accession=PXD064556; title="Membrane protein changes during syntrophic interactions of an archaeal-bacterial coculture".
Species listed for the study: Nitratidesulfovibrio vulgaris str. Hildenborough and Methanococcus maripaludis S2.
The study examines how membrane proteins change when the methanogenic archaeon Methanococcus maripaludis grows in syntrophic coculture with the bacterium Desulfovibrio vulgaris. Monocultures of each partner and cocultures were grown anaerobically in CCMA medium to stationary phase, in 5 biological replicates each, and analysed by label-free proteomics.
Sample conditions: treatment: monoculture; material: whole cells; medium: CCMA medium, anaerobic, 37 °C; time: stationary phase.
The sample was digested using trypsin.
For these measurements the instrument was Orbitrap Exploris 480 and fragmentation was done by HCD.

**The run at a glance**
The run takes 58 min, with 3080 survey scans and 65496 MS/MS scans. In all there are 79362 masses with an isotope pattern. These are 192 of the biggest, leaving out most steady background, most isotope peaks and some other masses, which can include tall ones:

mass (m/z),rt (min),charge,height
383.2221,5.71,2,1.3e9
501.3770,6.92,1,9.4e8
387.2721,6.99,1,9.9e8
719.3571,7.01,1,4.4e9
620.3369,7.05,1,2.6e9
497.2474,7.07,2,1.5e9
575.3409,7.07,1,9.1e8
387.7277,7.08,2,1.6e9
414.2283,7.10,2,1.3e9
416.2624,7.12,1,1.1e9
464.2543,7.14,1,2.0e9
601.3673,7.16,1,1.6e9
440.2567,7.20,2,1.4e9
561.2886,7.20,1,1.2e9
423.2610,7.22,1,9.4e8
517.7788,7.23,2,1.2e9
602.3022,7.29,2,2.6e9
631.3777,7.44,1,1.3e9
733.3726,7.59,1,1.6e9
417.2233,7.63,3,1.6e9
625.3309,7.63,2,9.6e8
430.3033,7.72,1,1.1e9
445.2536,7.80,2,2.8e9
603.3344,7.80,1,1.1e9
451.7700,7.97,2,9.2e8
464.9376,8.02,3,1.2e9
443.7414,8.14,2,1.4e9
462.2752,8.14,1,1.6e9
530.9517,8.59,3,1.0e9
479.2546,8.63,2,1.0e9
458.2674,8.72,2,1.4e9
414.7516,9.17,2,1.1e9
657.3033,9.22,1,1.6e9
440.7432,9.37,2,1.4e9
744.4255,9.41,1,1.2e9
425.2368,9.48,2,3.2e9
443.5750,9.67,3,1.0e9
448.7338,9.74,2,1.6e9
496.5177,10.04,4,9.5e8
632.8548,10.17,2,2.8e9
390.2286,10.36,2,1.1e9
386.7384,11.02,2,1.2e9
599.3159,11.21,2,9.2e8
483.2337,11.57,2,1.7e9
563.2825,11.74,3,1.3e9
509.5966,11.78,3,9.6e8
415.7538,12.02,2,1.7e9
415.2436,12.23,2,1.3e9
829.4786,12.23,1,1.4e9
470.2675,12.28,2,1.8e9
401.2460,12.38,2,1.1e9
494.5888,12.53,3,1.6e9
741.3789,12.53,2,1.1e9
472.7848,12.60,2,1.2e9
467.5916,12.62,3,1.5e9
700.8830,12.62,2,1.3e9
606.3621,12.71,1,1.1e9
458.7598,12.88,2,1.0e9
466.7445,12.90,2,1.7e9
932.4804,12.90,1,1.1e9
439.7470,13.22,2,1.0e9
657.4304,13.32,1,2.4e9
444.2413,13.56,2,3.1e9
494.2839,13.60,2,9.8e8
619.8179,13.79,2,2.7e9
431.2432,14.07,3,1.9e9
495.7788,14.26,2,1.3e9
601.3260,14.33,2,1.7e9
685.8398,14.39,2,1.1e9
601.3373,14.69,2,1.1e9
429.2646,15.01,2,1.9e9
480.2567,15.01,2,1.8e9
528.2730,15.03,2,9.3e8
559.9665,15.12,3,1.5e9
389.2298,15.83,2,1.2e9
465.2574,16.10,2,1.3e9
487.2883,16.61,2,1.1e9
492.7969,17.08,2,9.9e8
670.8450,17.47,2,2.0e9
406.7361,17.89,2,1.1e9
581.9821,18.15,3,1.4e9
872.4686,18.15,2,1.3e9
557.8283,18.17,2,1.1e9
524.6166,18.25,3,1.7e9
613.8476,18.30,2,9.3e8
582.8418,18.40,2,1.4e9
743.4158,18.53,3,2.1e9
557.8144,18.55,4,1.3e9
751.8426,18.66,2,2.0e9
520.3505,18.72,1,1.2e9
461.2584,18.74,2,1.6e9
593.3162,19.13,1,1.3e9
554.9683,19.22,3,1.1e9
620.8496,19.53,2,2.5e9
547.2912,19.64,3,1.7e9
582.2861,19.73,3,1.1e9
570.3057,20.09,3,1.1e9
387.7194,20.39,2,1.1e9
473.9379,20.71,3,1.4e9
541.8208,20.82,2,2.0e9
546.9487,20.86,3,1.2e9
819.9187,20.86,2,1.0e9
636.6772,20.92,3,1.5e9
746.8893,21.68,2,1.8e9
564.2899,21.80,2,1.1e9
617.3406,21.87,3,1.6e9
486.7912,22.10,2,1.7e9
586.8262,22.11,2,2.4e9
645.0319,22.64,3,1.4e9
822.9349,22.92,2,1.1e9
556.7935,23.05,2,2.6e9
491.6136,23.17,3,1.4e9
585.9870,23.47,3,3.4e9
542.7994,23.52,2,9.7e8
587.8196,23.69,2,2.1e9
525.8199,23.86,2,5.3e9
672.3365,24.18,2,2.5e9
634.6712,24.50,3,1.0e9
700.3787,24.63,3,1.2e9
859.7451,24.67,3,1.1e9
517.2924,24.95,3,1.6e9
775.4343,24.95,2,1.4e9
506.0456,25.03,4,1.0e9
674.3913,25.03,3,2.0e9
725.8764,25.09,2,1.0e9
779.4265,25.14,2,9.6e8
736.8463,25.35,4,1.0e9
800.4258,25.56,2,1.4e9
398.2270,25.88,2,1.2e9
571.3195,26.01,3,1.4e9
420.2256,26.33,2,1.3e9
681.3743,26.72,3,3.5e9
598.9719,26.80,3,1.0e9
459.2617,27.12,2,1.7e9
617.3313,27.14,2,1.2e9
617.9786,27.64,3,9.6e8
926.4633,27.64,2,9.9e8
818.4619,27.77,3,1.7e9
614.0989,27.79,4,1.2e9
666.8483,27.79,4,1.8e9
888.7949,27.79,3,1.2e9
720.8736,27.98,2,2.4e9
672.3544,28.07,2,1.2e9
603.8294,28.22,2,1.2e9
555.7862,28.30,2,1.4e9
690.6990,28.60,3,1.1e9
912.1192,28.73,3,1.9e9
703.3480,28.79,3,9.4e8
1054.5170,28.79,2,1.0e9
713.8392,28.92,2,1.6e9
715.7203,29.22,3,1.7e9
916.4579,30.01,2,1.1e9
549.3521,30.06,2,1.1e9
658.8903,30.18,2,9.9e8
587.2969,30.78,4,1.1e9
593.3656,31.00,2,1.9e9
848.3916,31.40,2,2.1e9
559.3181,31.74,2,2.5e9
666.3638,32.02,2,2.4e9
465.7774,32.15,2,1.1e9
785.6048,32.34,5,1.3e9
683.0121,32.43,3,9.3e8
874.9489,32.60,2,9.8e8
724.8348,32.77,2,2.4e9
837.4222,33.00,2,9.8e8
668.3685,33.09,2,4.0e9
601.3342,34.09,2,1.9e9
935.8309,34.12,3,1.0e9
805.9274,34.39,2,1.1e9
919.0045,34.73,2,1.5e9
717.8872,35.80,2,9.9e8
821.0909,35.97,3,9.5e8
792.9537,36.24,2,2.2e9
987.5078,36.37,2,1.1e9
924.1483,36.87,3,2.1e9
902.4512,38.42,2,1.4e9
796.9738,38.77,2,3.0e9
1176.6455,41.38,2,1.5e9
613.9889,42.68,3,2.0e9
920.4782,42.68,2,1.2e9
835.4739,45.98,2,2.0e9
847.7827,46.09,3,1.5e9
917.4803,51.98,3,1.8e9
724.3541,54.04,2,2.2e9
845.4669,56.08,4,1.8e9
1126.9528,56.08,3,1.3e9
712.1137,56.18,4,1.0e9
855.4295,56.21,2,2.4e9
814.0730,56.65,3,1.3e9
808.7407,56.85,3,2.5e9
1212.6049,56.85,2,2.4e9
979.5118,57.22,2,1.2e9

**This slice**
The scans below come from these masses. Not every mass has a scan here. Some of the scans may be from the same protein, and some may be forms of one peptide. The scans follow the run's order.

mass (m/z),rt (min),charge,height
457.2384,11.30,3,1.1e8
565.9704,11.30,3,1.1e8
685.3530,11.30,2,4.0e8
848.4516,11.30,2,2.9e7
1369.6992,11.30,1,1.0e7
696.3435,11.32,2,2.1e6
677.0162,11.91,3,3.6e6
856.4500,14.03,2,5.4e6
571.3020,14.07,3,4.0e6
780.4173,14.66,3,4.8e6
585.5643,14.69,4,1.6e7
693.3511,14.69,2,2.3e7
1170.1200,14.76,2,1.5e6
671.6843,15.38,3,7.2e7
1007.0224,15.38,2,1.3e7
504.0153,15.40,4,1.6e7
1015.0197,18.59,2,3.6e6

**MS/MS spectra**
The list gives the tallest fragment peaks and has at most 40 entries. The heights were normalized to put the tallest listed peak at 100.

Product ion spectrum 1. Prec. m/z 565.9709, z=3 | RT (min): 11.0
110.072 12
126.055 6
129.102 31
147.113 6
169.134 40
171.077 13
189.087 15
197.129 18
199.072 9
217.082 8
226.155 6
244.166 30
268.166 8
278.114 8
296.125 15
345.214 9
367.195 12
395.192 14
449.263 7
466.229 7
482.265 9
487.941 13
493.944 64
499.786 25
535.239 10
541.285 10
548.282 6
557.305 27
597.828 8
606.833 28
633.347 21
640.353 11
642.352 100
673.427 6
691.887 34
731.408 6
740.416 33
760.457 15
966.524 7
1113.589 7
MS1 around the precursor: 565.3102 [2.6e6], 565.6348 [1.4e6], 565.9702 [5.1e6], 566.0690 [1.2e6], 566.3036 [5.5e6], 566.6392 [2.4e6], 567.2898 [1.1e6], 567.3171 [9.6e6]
Annotation: 147.113: y1 +K, 244.166: y2 +P, 345.214: y3 +T, 673.427: y6 +TVK, 760.457: y7 +S, 449.263: y8++ +H, 499.786: y9++ +T, 1113.589: y10 +D, 557.305: y10++, 606.833: y11++ +V, 642.352: y12++ +A, 691.887: y13++ +V, 740.416: y14++ +P, 493.944: y14+++, 217.082: b2 +ES, 129.102: y1-H2O, 226.155: y2-H2O, 597.828: y11-H2O++, 633.347: y12-H2O++, 731.408: y14-H2O++, 199.072: b2-H2O, 296.125: b3-H2O, 395.192: b4-H2O, 466.229: b5-H2O, 189.087: a2, 169.134: int(PV-CO), 197.129: int(PV), 268.166: int(PVA), 482.265: int(PVAVD), 110.072: H immonium
Top hit: ESPVAVDTHSTVKTPK - secure, 99%

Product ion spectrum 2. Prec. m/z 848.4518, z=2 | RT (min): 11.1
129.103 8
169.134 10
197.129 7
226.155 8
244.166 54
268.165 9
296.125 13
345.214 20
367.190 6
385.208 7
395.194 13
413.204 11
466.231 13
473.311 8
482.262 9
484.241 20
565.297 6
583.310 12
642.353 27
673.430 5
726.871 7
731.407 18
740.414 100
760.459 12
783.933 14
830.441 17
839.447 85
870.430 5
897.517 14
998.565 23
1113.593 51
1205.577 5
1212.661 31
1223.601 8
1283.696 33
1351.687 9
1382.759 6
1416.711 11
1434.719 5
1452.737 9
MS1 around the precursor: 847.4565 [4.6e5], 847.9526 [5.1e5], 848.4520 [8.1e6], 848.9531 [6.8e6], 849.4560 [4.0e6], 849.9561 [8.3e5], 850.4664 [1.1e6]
The same neutral mass as scan 1, at another charge and at about the same time. Shared peaks include scan 1's y2, y3, y6, y7, y10, y12++ and y14++.
Annotation: 244.166: y2 +PK, 345.214: y3 +T, 473.311: y4 +K, 673.430: y6 +TV, 760.459: y7 +S, 897.517: y8 +H, 998.565: y9 +T, 1113.593: y10 +D, 1212.661: y11 +V, 1283.696: y12 +A, 642.353: y12++, 1382.759: y13 +V, 740.414: y14++ +P, 783.933: y15++ +S, 413.204: b4, 484.241: b5 +A, 583.310: b6 +V, 1223.601: b12, 1351.687: b13 +K, 1452.737: b14 +T, 726.871: b14++, 129.103: y1-H2O, 226.155: y2-H2O, 731.407: y14-H2O++, 296.125: b3-H2O, 395.194: b4-H2O, 466.231: b5-H2O, 565.297: b6-H2O, 1205.577: b12-H2O, 1434.719: b14-H2O, 385.208: a4, 839.447: p-H2O++, 169.134: int(PV-CO), 197.129: int(PV), 268.165: int(PVA), 482.262: int(PVAVD)
Top hit: ESPVAVDTHSTVKTPK - secure, 99%

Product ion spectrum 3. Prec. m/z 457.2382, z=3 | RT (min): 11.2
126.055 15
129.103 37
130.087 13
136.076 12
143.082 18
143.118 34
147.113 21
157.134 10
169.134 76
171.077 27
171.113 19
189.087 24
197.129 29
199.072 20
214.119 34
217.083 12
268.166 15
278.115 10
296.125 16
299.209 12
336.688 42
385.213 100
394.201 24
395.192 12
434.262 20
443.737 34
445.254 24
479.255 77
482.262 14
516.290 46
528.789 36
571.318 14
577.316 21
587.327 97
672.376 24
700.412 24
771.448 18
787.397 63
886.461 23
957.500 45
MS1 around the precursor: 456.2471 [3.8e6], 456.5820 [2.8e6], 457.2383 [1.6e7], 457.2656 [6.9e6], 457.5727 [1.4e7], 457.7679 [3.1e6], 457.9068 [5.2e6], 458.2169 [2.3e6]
Relative to scan 2, this peptide measures about 326.20 Da lighter. Moved by the same mass: scan 2's y4 to 147.113 (y1 here), y7 to 434.262 (y4 here), y8 to 571.318 (y5 here), y9 to 672.376 (y6 here), y10 to 787.397 (y7 here).
Annotation: 147.113: y1 +K, 434.262: y4 +STV, 571.318: y5 +H, 672.376: y6 +T, 336.688: y6++, 787.397: y7 +D, 394.201: y7++, 886.461: y8 +V, 443.737: y8++, 957.500: y9 +A, 479.255: y9++, 528.789: y10++ +V, 577.316: y11++ +P, 385.213: y11+++, 217.083: b2 +ES, 129.103: y1-H2O, 130.087: y1-NH3, 199.072: b2-H2O, 296.125: b3-H2O, 395.192: b4-H2O, 189.087: a2, 143.118: int(VA-CO), 169.134: int(PV-CO), 171.113: int(VA), 197.129: int(PV), 268.166: int(PVA), 482.262: int(PVAVD)
Top hit: ESPVAVDTHSTVK - secure, 99%
Further peaks fit a co-eluting peptide: AAAIAAGVNR (2+), giving 143.082: b2, 214.119: b3, 445.254: y4, 516.290: y5, 587.327: y6, 700.412: y7, 771.448: y8

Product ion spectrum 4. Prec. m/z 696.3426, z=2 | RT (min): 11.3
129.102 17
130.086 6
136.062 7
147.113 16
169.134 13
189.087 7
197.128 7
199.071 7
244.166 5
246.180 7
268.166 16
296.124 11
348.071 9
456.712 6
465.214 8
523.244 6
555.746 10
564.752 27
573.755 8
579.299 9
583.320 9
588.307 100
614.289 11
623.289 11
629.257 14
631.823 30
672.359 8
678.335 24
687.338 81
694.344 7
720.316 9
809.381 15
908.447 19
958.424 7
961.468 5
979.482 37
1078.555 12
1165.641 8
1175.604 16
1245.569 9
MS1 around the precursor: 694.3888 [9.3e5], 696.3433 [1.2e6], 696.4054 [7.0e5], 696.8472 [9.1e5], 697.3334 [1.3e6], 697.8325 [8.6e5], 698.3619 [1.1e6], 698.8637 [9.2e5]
Compared with scan 3, this peptide measures about 21.98 Da heavier. Recurring here: scan 3's y1. Moved by the same mass, divided by the ion's charge: scan 3's y7 to 809.381, y8 to 908.447, y9 to 979.482, y11++ to 588.307.
Annotation: 147.113: y1 +K, 246.180: y2 +V, 672.359: y6, 809.381: y7 +D(+21.98), 908.447: y8 +V, 979.482: y9 +A, 1078.555: y10 +V, 1175.604: y11 +P, 588.307: y11++, 631.823: y12++ +S, 720.316: b7, 958.424: b9 +TH, 573.755: b11++ +ST, 1245.569: b12 +V, 623.289: b12++, 129.102: y1-H2O, 130.086: y1-NH3, 961.468: y9-H2O, 579.299: y11-H2O++, 199.071: b2-H2O, 296.124: b3-H2O, 564.752: b11-H2O++, 614.289: b12-H2O++, 189.087: a2, 687.338: p-H2O++, 169.134: int(PV-CO), 197.128: int(PV), 268.166: int(PVA)
Top hit: ESPVAVDTHSTVK with a sodium ion in place of a proton (+21.982 Da) (unlocalised) - probable, 90%

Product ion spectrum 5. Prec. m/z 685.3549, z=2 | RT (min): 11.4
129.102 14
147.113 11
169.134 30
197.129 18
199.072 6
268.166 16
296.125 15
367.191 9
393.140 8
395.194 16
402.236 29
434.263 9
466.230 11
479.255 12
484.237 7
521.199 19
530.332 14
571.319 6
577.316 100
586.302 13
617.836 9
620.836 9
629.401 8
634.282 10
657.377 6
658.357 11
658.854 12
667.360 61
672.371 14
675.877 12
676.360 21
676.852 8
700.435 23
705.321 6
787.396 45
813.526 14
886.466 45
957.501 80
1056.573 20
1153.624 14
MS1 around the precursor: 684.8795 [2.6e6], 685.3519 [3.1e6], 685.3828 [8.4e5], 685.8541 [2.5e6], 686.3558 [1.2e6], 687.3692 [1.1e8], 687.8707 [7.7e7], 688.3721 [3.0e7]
The same neutral mass as scan 3, in a different charge state and at about the same time. The peaks in common include scan 3's y4, y5, y6, y7, y8, y9, y9++ and y11++.
Annotation: 147.113: y1 +K, 434.263: y4 +STV, 571.319: y5 +H, 672.371: y6 +T, 787.396: y7 +D, 886.466: y8 +V, 957.501: y9 +A, 479.255: y9++, 1056.573: y10 +V, 1153.624: y11 +P, 577.316: y11++, 620.836: y12++ +S, 484.237: b5, 129.102: y1-H2O, 199.072: b2-H2O, 296.125: b3-H2O, 395.194: b4-H2O, 466.230: b5-H2O, 169.134: int(PV-CO), 197.129: int(PV), 268.166: int(PVA)
Top hit: ESPVAVDTHSTVK - secure, 99%

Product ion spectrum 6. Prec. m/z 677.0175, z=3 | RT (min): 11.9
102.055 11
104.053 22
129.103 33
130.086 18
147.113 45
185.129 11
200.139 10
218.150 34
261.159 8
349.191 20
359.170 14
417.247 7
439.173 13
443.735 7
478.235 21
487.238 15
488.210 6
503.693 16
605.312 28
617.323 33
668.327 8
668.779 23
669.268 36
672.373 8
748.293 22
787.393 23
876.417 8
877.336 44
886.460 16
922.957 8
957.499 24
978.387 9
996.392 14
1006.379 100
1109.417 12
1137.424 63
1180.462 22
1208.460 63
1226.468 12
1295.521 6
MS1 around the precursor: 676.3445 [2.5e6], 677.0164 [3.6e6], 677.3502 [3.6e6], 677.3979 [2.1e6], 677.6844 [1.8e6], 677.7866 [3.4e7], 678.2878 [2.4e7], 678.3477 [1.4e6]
Compared with scan 5, this peptide measures about 659.34 Da heavier. The peaks in common include that scan's y1, y6, y7, y8 and y9.
Annotation: 147.113: y1 +K, 672.373: y6, 787.393: y7 +D, 886.460: y8 +V, 443.735: y8++, 957.499: y9 +A, 922.957: y17++, 185.129: b2 +IA, 876.417: b8, 487.238: b9++ +P, 129.103: y1-H2O, 130.086: y1-NH3, 478.235: b9-H2O++, 102.055: E immonium, 104.053: M immonium
Top hit: IAEM(+15.99)AKESPVAVDTHSTVK - probable, 90%

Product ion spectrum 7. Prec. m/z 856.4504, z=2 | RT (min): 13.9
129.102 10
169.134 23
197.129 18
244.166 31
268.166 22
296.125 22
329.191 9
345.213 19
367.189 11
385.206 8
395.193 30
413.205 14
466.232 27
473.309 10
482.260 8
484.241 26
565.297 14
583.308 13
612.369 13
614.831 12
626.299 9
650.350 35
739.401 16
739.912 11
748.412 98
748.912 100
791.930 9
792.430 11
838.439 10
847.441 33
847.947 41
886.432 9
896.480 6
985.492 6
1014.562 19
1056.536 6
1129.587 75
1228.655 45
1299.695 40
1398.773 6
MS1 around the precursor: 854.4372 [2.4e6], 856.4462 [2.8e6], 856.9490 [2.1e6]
Against scan 1, this peptide measures about 16.00 Da heavier. Shared peaks include that scan's y2 and y3. Moved by the same mass, divided by the ion's charge: that scan's y10 to 1129.587, y10++ to 565.297, y11++ to 614.831, y12++ to 650.350, y14++ to 748.412.
Annotation: 244.166: y2 +PK, 345.213: y3 +T, 473.309: y4 +K, 1014.562: y9, 1129.587: y10 +D, 565.297: y10++, 1228.655: y11 +V, 614.831: y11++, 1299.695: y12 +A, 650.350: y12++, 1398.773: y13 +V, 748.412: y14++ +P, 791.930: y15++ +S, 413.205: b4, 484.241: b5 +A, 583.308: b6 +V, 129.102: y1-H2O, 896.480: y8-NH3, 739.401: y14-H2O++, 296.125: b3-H2O, 395.193: b4-H2O, 466.232: b5-H2O, 385.206: a4, 847.441: p-H2O++, 169.134: int(PV-CO), 197.129: int(PV), 268.166: int(PVA), 482.260: int(PVAVD), 748.912: y14++ iso1, 792.430: y15++ iso1, 847.947: p-H2O++ iso1
Top hit: ESPVAVDTH(+15.99)STVKTPK - favoured, 70%

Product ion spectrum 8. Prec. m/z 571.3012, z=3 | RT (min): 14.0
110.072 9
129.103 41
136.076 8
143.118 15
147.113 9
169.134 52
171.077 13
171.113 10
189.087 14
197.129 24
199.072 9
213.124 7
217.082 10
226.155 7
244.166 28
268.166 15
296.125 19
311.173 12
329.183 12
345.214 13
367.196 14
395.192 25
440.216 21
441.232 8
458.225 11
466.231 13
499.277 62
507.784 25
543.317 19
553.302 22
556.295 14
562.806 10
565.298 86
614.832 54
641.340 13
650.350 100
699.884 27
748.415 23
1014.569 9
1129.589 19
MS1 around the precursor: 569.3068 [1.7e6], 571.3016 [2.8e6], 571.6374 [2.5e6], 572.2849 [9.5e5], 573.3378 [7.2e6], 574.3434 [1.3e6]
Against scan 1, the neutral mass is about 15.99 Da heavier. Recurring here: scan 1's b2, y1, y2 and y3. Shifted by that mass, divided by the ion's charge: that scan's y9++ to 507.784, y10 to 1129.589, y10++ to 565.298, y11++ to 614.832, y12++ to 650.350.
Annotation: 147.113: y1 +K, 244.166: y2 +P, 345.214: y3 +T, 1014.569: y9, 507.784: y9++, 1129.589: y10 +D, 565.298: y10++, 614.832: y11++ +V, 650.350: y12++ +A, 699.884: y13++ +V, 748.415: y14++ +P, 499.277: y14+++, 217.082: b2 +ES, 129.103: y1-H2O, 226.155: y2-H2O, 556.295: y10-H2O++, 641.340: y12-H2O++, 199.072: b2-H2O, 296.125: b3-H2O, 395.192: b4-H2O, 466.231: b5-H2O, 189.087: a2, 143.118: int(VA-CO), 169.134: int(PV-CO), 171.113: int(VA), 197.129: int(PV), 268.166: int(PVA), 110.072: H immonium
Top hit: ESPVAVDTH(+15.99)STVKTPK - favoured, 70%

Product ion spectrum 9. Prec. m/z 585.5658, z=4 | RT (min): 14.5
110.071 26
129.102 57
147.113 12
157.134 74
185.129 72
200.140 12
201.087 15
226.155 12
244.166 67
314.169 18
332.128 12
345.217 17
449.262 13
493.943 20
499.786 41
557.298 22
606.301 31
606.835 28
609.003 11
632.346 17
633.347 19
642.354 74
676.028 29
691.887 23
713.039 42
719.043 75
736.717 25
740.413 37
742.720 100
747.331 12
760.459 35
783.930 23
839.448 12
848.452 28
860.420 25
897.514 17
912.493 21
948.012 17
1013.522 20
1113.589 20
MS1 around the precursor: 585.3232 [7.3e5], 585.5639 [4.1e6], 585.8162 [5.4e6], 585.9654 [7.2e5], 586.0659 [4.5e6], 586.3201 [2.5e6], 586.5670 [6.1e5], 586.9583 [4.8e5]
Relative to scan 1, the neutral mass is about 643.34 Da heavier. Shared peaks include scan 1's y9++, y10, y10++, y11++, y12++, y13++, y14++ and y14+++. Shifted by that mass: scan 1's b2 to 860.420 (b8 here).
Annotation: 147.113: y1 +K, 244.166: y2 +P, 345.217: y3 +T, 760.459: y7, 897.514: y8 +H, 449.262: y8++, 499.786: y9++ +T, 1113.589: y10 +D, 557.298: y10++, 606.835: y11++ +V, 642.354: y12++ +A, 691.887: y13++ +V, 740.413: y14++ +P, 493.943: y14+++, 783.930: y15++ +S, 848.452: y16++ +E, 912.493: y17++ +K, 948.012: y18++ +A, 632.346: y18+++, 676.028: y19+++ +M, 719.043: y20+++ +E, 742.720: y21+++ +A, 185.129: b2 +IA, 314.169: b3 +E, 860.420: b8, 129.102: y1-H2O, 226.155: y2-H2O, 633.347: y12-H2O++, 839.448: y16-H2O++, 157.134: a2, 200.140: int(AK), 201.087: int(AE), 332.128: int(AEM), 110.071: H immonium
Top hit: IAEMAKESPVAVDTHSTVKTPK - secure, 99%

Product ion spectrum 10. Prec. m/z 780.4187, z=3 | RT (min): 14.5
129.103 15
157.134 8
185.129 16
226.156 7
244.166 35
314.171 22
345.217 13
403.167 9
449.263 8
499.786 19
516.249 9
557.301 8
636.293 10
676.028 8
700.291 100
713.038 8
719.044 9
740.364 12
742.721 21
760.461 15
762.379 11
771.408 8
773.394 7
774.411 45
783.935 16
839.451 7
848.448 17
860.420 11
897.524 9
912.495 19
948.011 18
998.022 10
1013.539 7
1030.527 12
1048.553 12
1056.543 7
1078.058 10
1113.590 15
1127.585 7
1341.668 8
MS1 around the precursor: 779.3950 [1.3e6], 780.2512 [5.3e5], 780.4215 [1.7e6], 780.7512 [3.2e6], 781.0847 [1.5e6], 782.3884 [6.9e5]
Same neutral mass as scan 9, at another charge and at about the same time. Recurring here: that scan's y10++, y15++, y16++, y17++, y18++, y19+++, y20+++ and y21+++.
Annotation: 244.166: y2 +PK, 345.217: y3 +T, 760.461: y7, 897.524: y8 +H, 449.263: y8++, 499.786: y9++ +T, 1113.590: y10 +D, 557.301: y10++, 783.935: y15++, 848.448: y16++ +E, 912.495: y17++ +K, 948.011: y18++ +A, 1013.539: y19++ +M, 676.028: y19+++, 1078.058: y20++ +E, 719.044: y20+++, 742.721: y21+++ +A, 185.129: b2 +IA, 314.171: b3 +E, 516.249: b5 +MA, 773.394: b7 +KE, 860.420: b8 +S, 1056.543: b10 +PV, 1127.585: b11 +A, 1341.668: b13 +VD, 998.022: b19++, 1048.553: b20++ +T, 129.103: y1-H2O, 226.156: y2-H2O, 839.451: y16-H2O++, 157.134: a2, 774.411: p-H2O+++, 403.167: int(AEMA)
Top hit: IAEMAKESPVAVDTHSTVKTPK - secure, 99%

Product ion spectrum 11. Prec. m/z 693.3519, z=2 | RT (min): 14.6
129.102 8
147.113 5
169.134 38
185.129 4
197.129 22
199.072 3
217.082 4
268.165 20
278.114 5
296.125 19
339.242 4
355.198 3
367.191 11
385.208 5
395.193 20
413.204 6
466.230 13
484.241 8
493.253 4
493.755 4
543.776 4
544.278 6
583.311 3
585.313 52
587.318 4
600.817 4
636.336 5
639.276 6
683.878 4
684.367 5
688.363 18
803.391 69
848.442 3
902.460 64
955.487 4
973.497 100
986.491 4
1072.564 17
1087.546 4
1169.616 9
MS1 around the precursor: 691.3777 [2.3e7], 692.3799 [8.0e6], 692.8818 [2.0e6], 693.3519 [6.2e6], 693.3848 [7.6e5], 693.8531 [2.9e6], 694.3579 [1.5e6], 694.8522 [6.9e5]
Compared with scan 5, the neutral mass is about 15.99 Da heavier. Shared peaks include scan 5's b5 and y1. Shifted by that mass: scan 5's y5 to 587.318, y6 to 688.363, y7 to 803.391, y8 to 902.460, y9 to 973.497.
Annotation: 147.113: y1 +K, 587.318: y5, 688.363: y6 +T, 803.391: y7 +D, 902.460: y8 +V, 973.497: y9 +A, 1072.564: y10 +V, 1169.616: y11 +P, 585.313: y11++, 217.082: b2 +ES, 413.204: b4 +PV, 484.241: b5 +A, 583.311: b6 +V, 129.102: y1-H2O, 955.487: y9-H2O, 199.072: b2-H2O, 296.125: b3-H2O, 395.193: b4-H2O, 466.230: b5-H2O, 385.208: a4, 169.134: int(PV-CO), 197.129: int(PV), 268.165: int(PVA), 355.198: int(SPVA)
Top hit: ESPVAVDTH(+15.99)STVK - favoured, 70%

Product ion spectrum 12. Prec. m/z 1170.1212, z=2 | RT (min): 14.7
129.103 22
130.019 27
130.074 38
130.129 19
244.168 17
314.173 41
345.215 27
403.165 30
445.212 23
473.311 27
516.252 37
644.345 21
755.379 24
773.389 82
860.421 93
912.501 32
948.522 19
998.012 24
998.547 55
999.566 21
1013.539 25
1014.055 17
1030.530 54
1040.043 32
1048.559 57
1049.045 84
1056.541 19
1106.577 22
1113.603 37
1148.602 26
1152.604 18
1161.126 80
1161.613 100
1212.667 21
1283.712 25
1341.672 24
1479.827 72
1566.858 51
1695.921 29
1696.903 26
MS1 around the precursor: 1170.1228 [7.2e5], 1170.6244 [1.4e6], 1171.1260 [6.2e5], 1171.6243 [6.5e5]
The same neutral mass as scan 9, in a different charge state and at about the same time. Recurring here: that scan's b3, b8, y2, y3, y10 and y17++.
Annotation: 244.168: y2 +PK, 345.215: y3 +T, 473.311: y4 +K, 1113.603: y10, 1212.667: y11 +V, 1283.712: y12 +A, 1479.827: y14 +PV, 1566.858: y15 +S, 1695.921: y16 +E, 912.501: y17++ +K, 1013.539: y19++ +MA, 314.173: b3 +IAE, 445.212: b4 +M, 516.252: b5 +A, 644.345: b6 +K, 773.389: b7 +E, 860.421: b8 +S, 1056.541: b10 +PV, 1341.672: b13 +AVD, 998.012: b19++, 1048.559: b20++ +T, 129.103: y1-H2O, 755.379: b7-H2O, 1040.043: b20-NH3++, 1161.126: p-H2O++, 1161.613: p-NH3++, 403.165: int(AEMA)
Top hit: IAEMAKESPVAVDTHSTVKTPK - secure, 99%

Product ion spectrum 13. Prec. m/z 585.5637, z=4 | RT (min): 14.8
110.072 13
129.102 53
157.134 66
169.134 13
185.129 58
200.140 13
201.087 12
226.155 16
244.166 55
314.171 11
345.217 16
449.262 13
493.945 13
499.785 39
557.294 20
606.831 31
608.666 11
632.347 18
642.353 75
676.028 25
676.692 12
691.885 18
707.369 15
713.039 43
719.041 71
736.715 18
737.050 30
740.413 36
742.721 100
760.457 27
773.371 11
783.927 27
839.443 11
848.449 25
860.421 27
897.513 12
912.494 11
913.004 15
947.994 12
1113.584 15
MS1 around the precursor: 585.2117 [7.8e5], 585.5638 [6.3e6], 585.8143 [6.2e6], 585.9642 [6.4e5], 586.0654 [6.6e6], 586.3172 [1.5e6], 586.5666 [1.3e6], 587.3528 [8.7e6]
Same neutral mass as scan 12, in a different charge state and at about the same time. Recurring here: scan 12's b3, b8, y2, y3, y10 and y17++.
Annotation: 244.166: y2 +PK, 345.217: y3 +T, 760.457: y7, 897.513: y8 +H, 449.262: y8++, 499.785: y9++ +T, 1113.584: y10 +D, 557.294: y10++, 606.831: y11++ +V, 642.353: y12++ +A, 691.885: y13++ +V, 740.413: y14++ +P, 493.945: y14+++, 783.927: y15++ +S, 848.449: y16++ +E, 912.494: y17++ +K, 608.666: y17+++, 632.347: y18+++ +A, 676.028: y19+++ +M, 719.041: y20+++ +E, 742.721: y21+++ +A, 185.129: b2 +IA, 314.171: b3 +E, 860.421: b8, 129.102: y1-H2O, 226.155: y2-H2O, 839.443: y16-H2O++, 157.134: a2, 200.140: int(AK), 201.087: int(AE), 110.072: H immonium, 913.004: y17++ iso1
Top hit: IAEMAKESPVAVDTHSTVKTPK - secure, 99%

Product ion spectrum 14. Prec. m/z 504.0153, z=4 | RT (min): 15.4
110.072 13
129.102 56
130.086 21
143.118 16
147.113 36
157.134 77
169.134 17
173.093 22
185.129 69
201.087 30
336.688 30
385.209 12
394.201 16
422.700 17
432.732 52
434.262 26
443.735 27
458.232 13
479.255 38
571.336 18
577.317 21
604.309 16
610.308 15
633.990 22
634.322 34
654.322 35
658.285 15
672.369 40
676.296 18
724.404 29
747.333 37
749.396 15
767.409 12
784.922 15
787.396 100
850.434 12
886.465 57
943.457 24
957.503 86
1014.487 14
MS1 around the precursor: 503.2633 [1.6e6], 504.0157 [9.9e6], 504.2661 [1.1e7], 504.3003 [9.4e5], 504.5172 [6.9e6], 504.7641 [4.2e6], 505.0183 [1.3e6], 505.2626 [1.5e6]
Against scan 6, the neutral mass is about 16.00 Da lighter. Recurring here: scan 6's b2, y1, y6, y7, y8, y8++ and y9.
Annotation: 147.113: y1 +K, 434.262: y4 +STV, 672.369: y6 +TH, 336.688: y6++, 787.396: y7 +D, 394.201: y7++, 886.465: y8 +V, 443.735: y8++, 957.503: y9 +A, 479.255: y9++, 577.317: y11++ +PV, 385.209: y11+++, 749.396: y14++ +KES, 784.922: y15++ +A, 850.434: y16++ +M, 610.308: y17+++ +E, 633.990: y18+++ +A, 185.129: b2 +IA, 129.102: y1-H2O, 130.086: y1-NH3, 157.134: a2, 173.093: int(AE-CO), 201.087: int(AE), 110.072: H immonium, 634.322: y18+++ iso1
Top hit: IAEMAKESPVAVDTHSTVK - secure, 99%

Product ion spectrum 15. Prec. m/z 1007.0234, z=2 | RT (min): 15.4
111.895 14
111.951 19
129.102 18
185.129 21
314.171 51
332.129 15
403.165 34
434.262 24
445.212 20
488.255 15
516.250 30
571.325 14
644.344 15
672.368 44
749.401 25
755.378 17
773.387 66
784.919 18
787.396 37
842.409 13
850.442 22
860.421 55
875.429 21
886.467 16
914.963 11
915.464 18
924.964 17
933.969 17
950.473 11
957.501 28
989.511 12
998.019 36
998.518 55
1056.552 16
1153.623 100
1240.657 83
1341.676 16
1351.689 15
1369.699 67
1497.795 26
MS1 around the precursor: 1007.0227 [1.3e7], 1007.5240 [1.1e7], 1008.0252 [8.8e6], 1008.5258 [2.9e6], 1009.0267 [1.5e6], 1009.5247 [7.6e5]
The same neutral mass as scan 14, in a different charge state and at about the same time. The peaks in common include scan 14's y4, y6, y7, y8, y9, y14++, y15++ and y16++.
Annotation: 434.262: y4, 571.325: y5 +H, 672.368: y6 +T, 787.396: y7 +D, 886.467: y8 +V, 957.501: y9 +A, 1153.623: y11 +PV, 1240.657: y12 +S, 1369.699: y13 +E, 1497.795: y14 +K, 749.401: y14++, 784.919: y15++ +A, 850.442: y16++ +M, 914.963: y17++ +E, 950.473: y18++ +A, 185.129: b2 +IA, 314.171: b3 +E, 445.212: b4 +M, 516.250: b5 +A, 644.344: b6 +K, 773.387: b7 +E, 860.421: b8 +S, 1341.676: b13, 933.969: b18++, 129.102: y1-H2O, 1351.689: y13-H2O, 755.378: b7-H2O, 842.409: b8-H2O, 875.429: b17-H2O++, 924.964: b18-H2O++, 488.255: a5, 998.019: p-H2O++, 998.518: p-NH3++, 332.129: int(AEM), 403.165: int(AEMA), 915.464: y17++ iso1
Top hit: IAEMAKESPVAVDTHSTVK - secure, 99%

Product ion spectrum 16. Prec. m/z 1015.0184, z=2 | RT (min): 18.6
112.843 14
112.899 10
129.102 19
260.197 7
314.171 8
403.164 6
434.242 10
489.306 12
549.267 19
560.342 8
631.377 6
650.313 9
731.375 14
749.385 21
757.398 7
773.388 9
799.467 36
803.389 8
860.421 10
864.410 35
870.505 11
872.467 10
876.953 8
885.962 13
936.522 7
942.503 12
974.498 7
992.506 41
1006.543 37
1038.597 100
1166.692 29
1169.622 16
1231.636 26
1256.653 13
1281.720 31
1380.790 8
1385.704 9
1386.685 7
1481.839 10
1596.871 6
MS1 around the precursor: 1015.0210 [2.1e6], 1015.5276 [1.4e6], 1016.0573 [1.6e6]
Annotation: 803.389: y7, 1169.622: y11, 1256.653: y12 +S, 1385.704: y13 +E, 757.398: y14++ +K, 314.171: b3 +IAE, 773.388: b7, 860.421: b8 +S, 129.102: y1-H2O
Top hit: IAEMAKESPVAVDTH(+15.99)STVK - outside chance, 35%

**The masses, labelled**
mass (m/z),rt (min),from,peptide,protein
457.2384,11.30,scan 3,ESPVAVDTHSTVK,adkA
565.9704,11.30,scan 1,ESPVAVDTHSTVKTPK,adkA
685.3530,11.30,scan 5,ESPVAVDTHSTVK,adkA
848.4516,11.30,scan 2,ESPVAVDTHSTVKTPK,adkA
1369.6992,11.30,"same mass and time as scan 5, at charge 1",ESPVAVDTHSTVK,adkA
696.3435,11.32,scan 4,ESPVAVDTHSTVK with a sodium ion in place of a proton (+21.982 Da); the site is not settled,adkA
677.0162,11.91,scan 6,IAEM(+15.99)AKESPVAVDTHSTVK,adkA
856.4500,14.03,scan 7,ESPVAVDTH(+15.99)STVKTPK (uncertain),"adkA, if the peptide is right"
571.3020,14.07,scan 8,ESPVAVDTH(+15.99)STVKTPK (uncertain),"adkA, if the peptide is right"
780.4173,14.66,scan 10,IAEMAKESPVAVDTHSTVKTPK,adkA
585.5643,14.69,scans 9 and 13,IAEMAKESPVAVDTHSTVKTPK,adkA
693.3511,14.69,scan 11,ESPVAVDTH(+15.99)STVK (uncertain),"adkA, if the peptide is right"
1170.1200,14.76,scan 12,IAEMAKESPVAVDTHSTVKTPK,adkA
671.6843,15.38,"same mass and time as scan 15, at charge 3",IAEMAKESPVAVDTHSTVK,adkA
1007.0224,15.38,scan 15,IAEMAKESPVAVDTHSTVK,adkA
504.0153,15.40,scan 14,IAEMAKESPVAVDTHSTVK,adkA
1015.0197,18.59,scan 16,IAEMAKESPVAVDTH(+15.99)STVK (only a guess),"adkA, if the peptide is right"

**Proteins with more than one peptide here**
- Scans 1, 2, 3, 4, 5, 6, 9, 10, 12, 13, 14 and 15: 4 peptides of Adenylate kinase (adkA, Q6LYG0). These scans cover residues 78-99 of its 192 residues. Scans 7, 8, 11 and 16 may belong here too.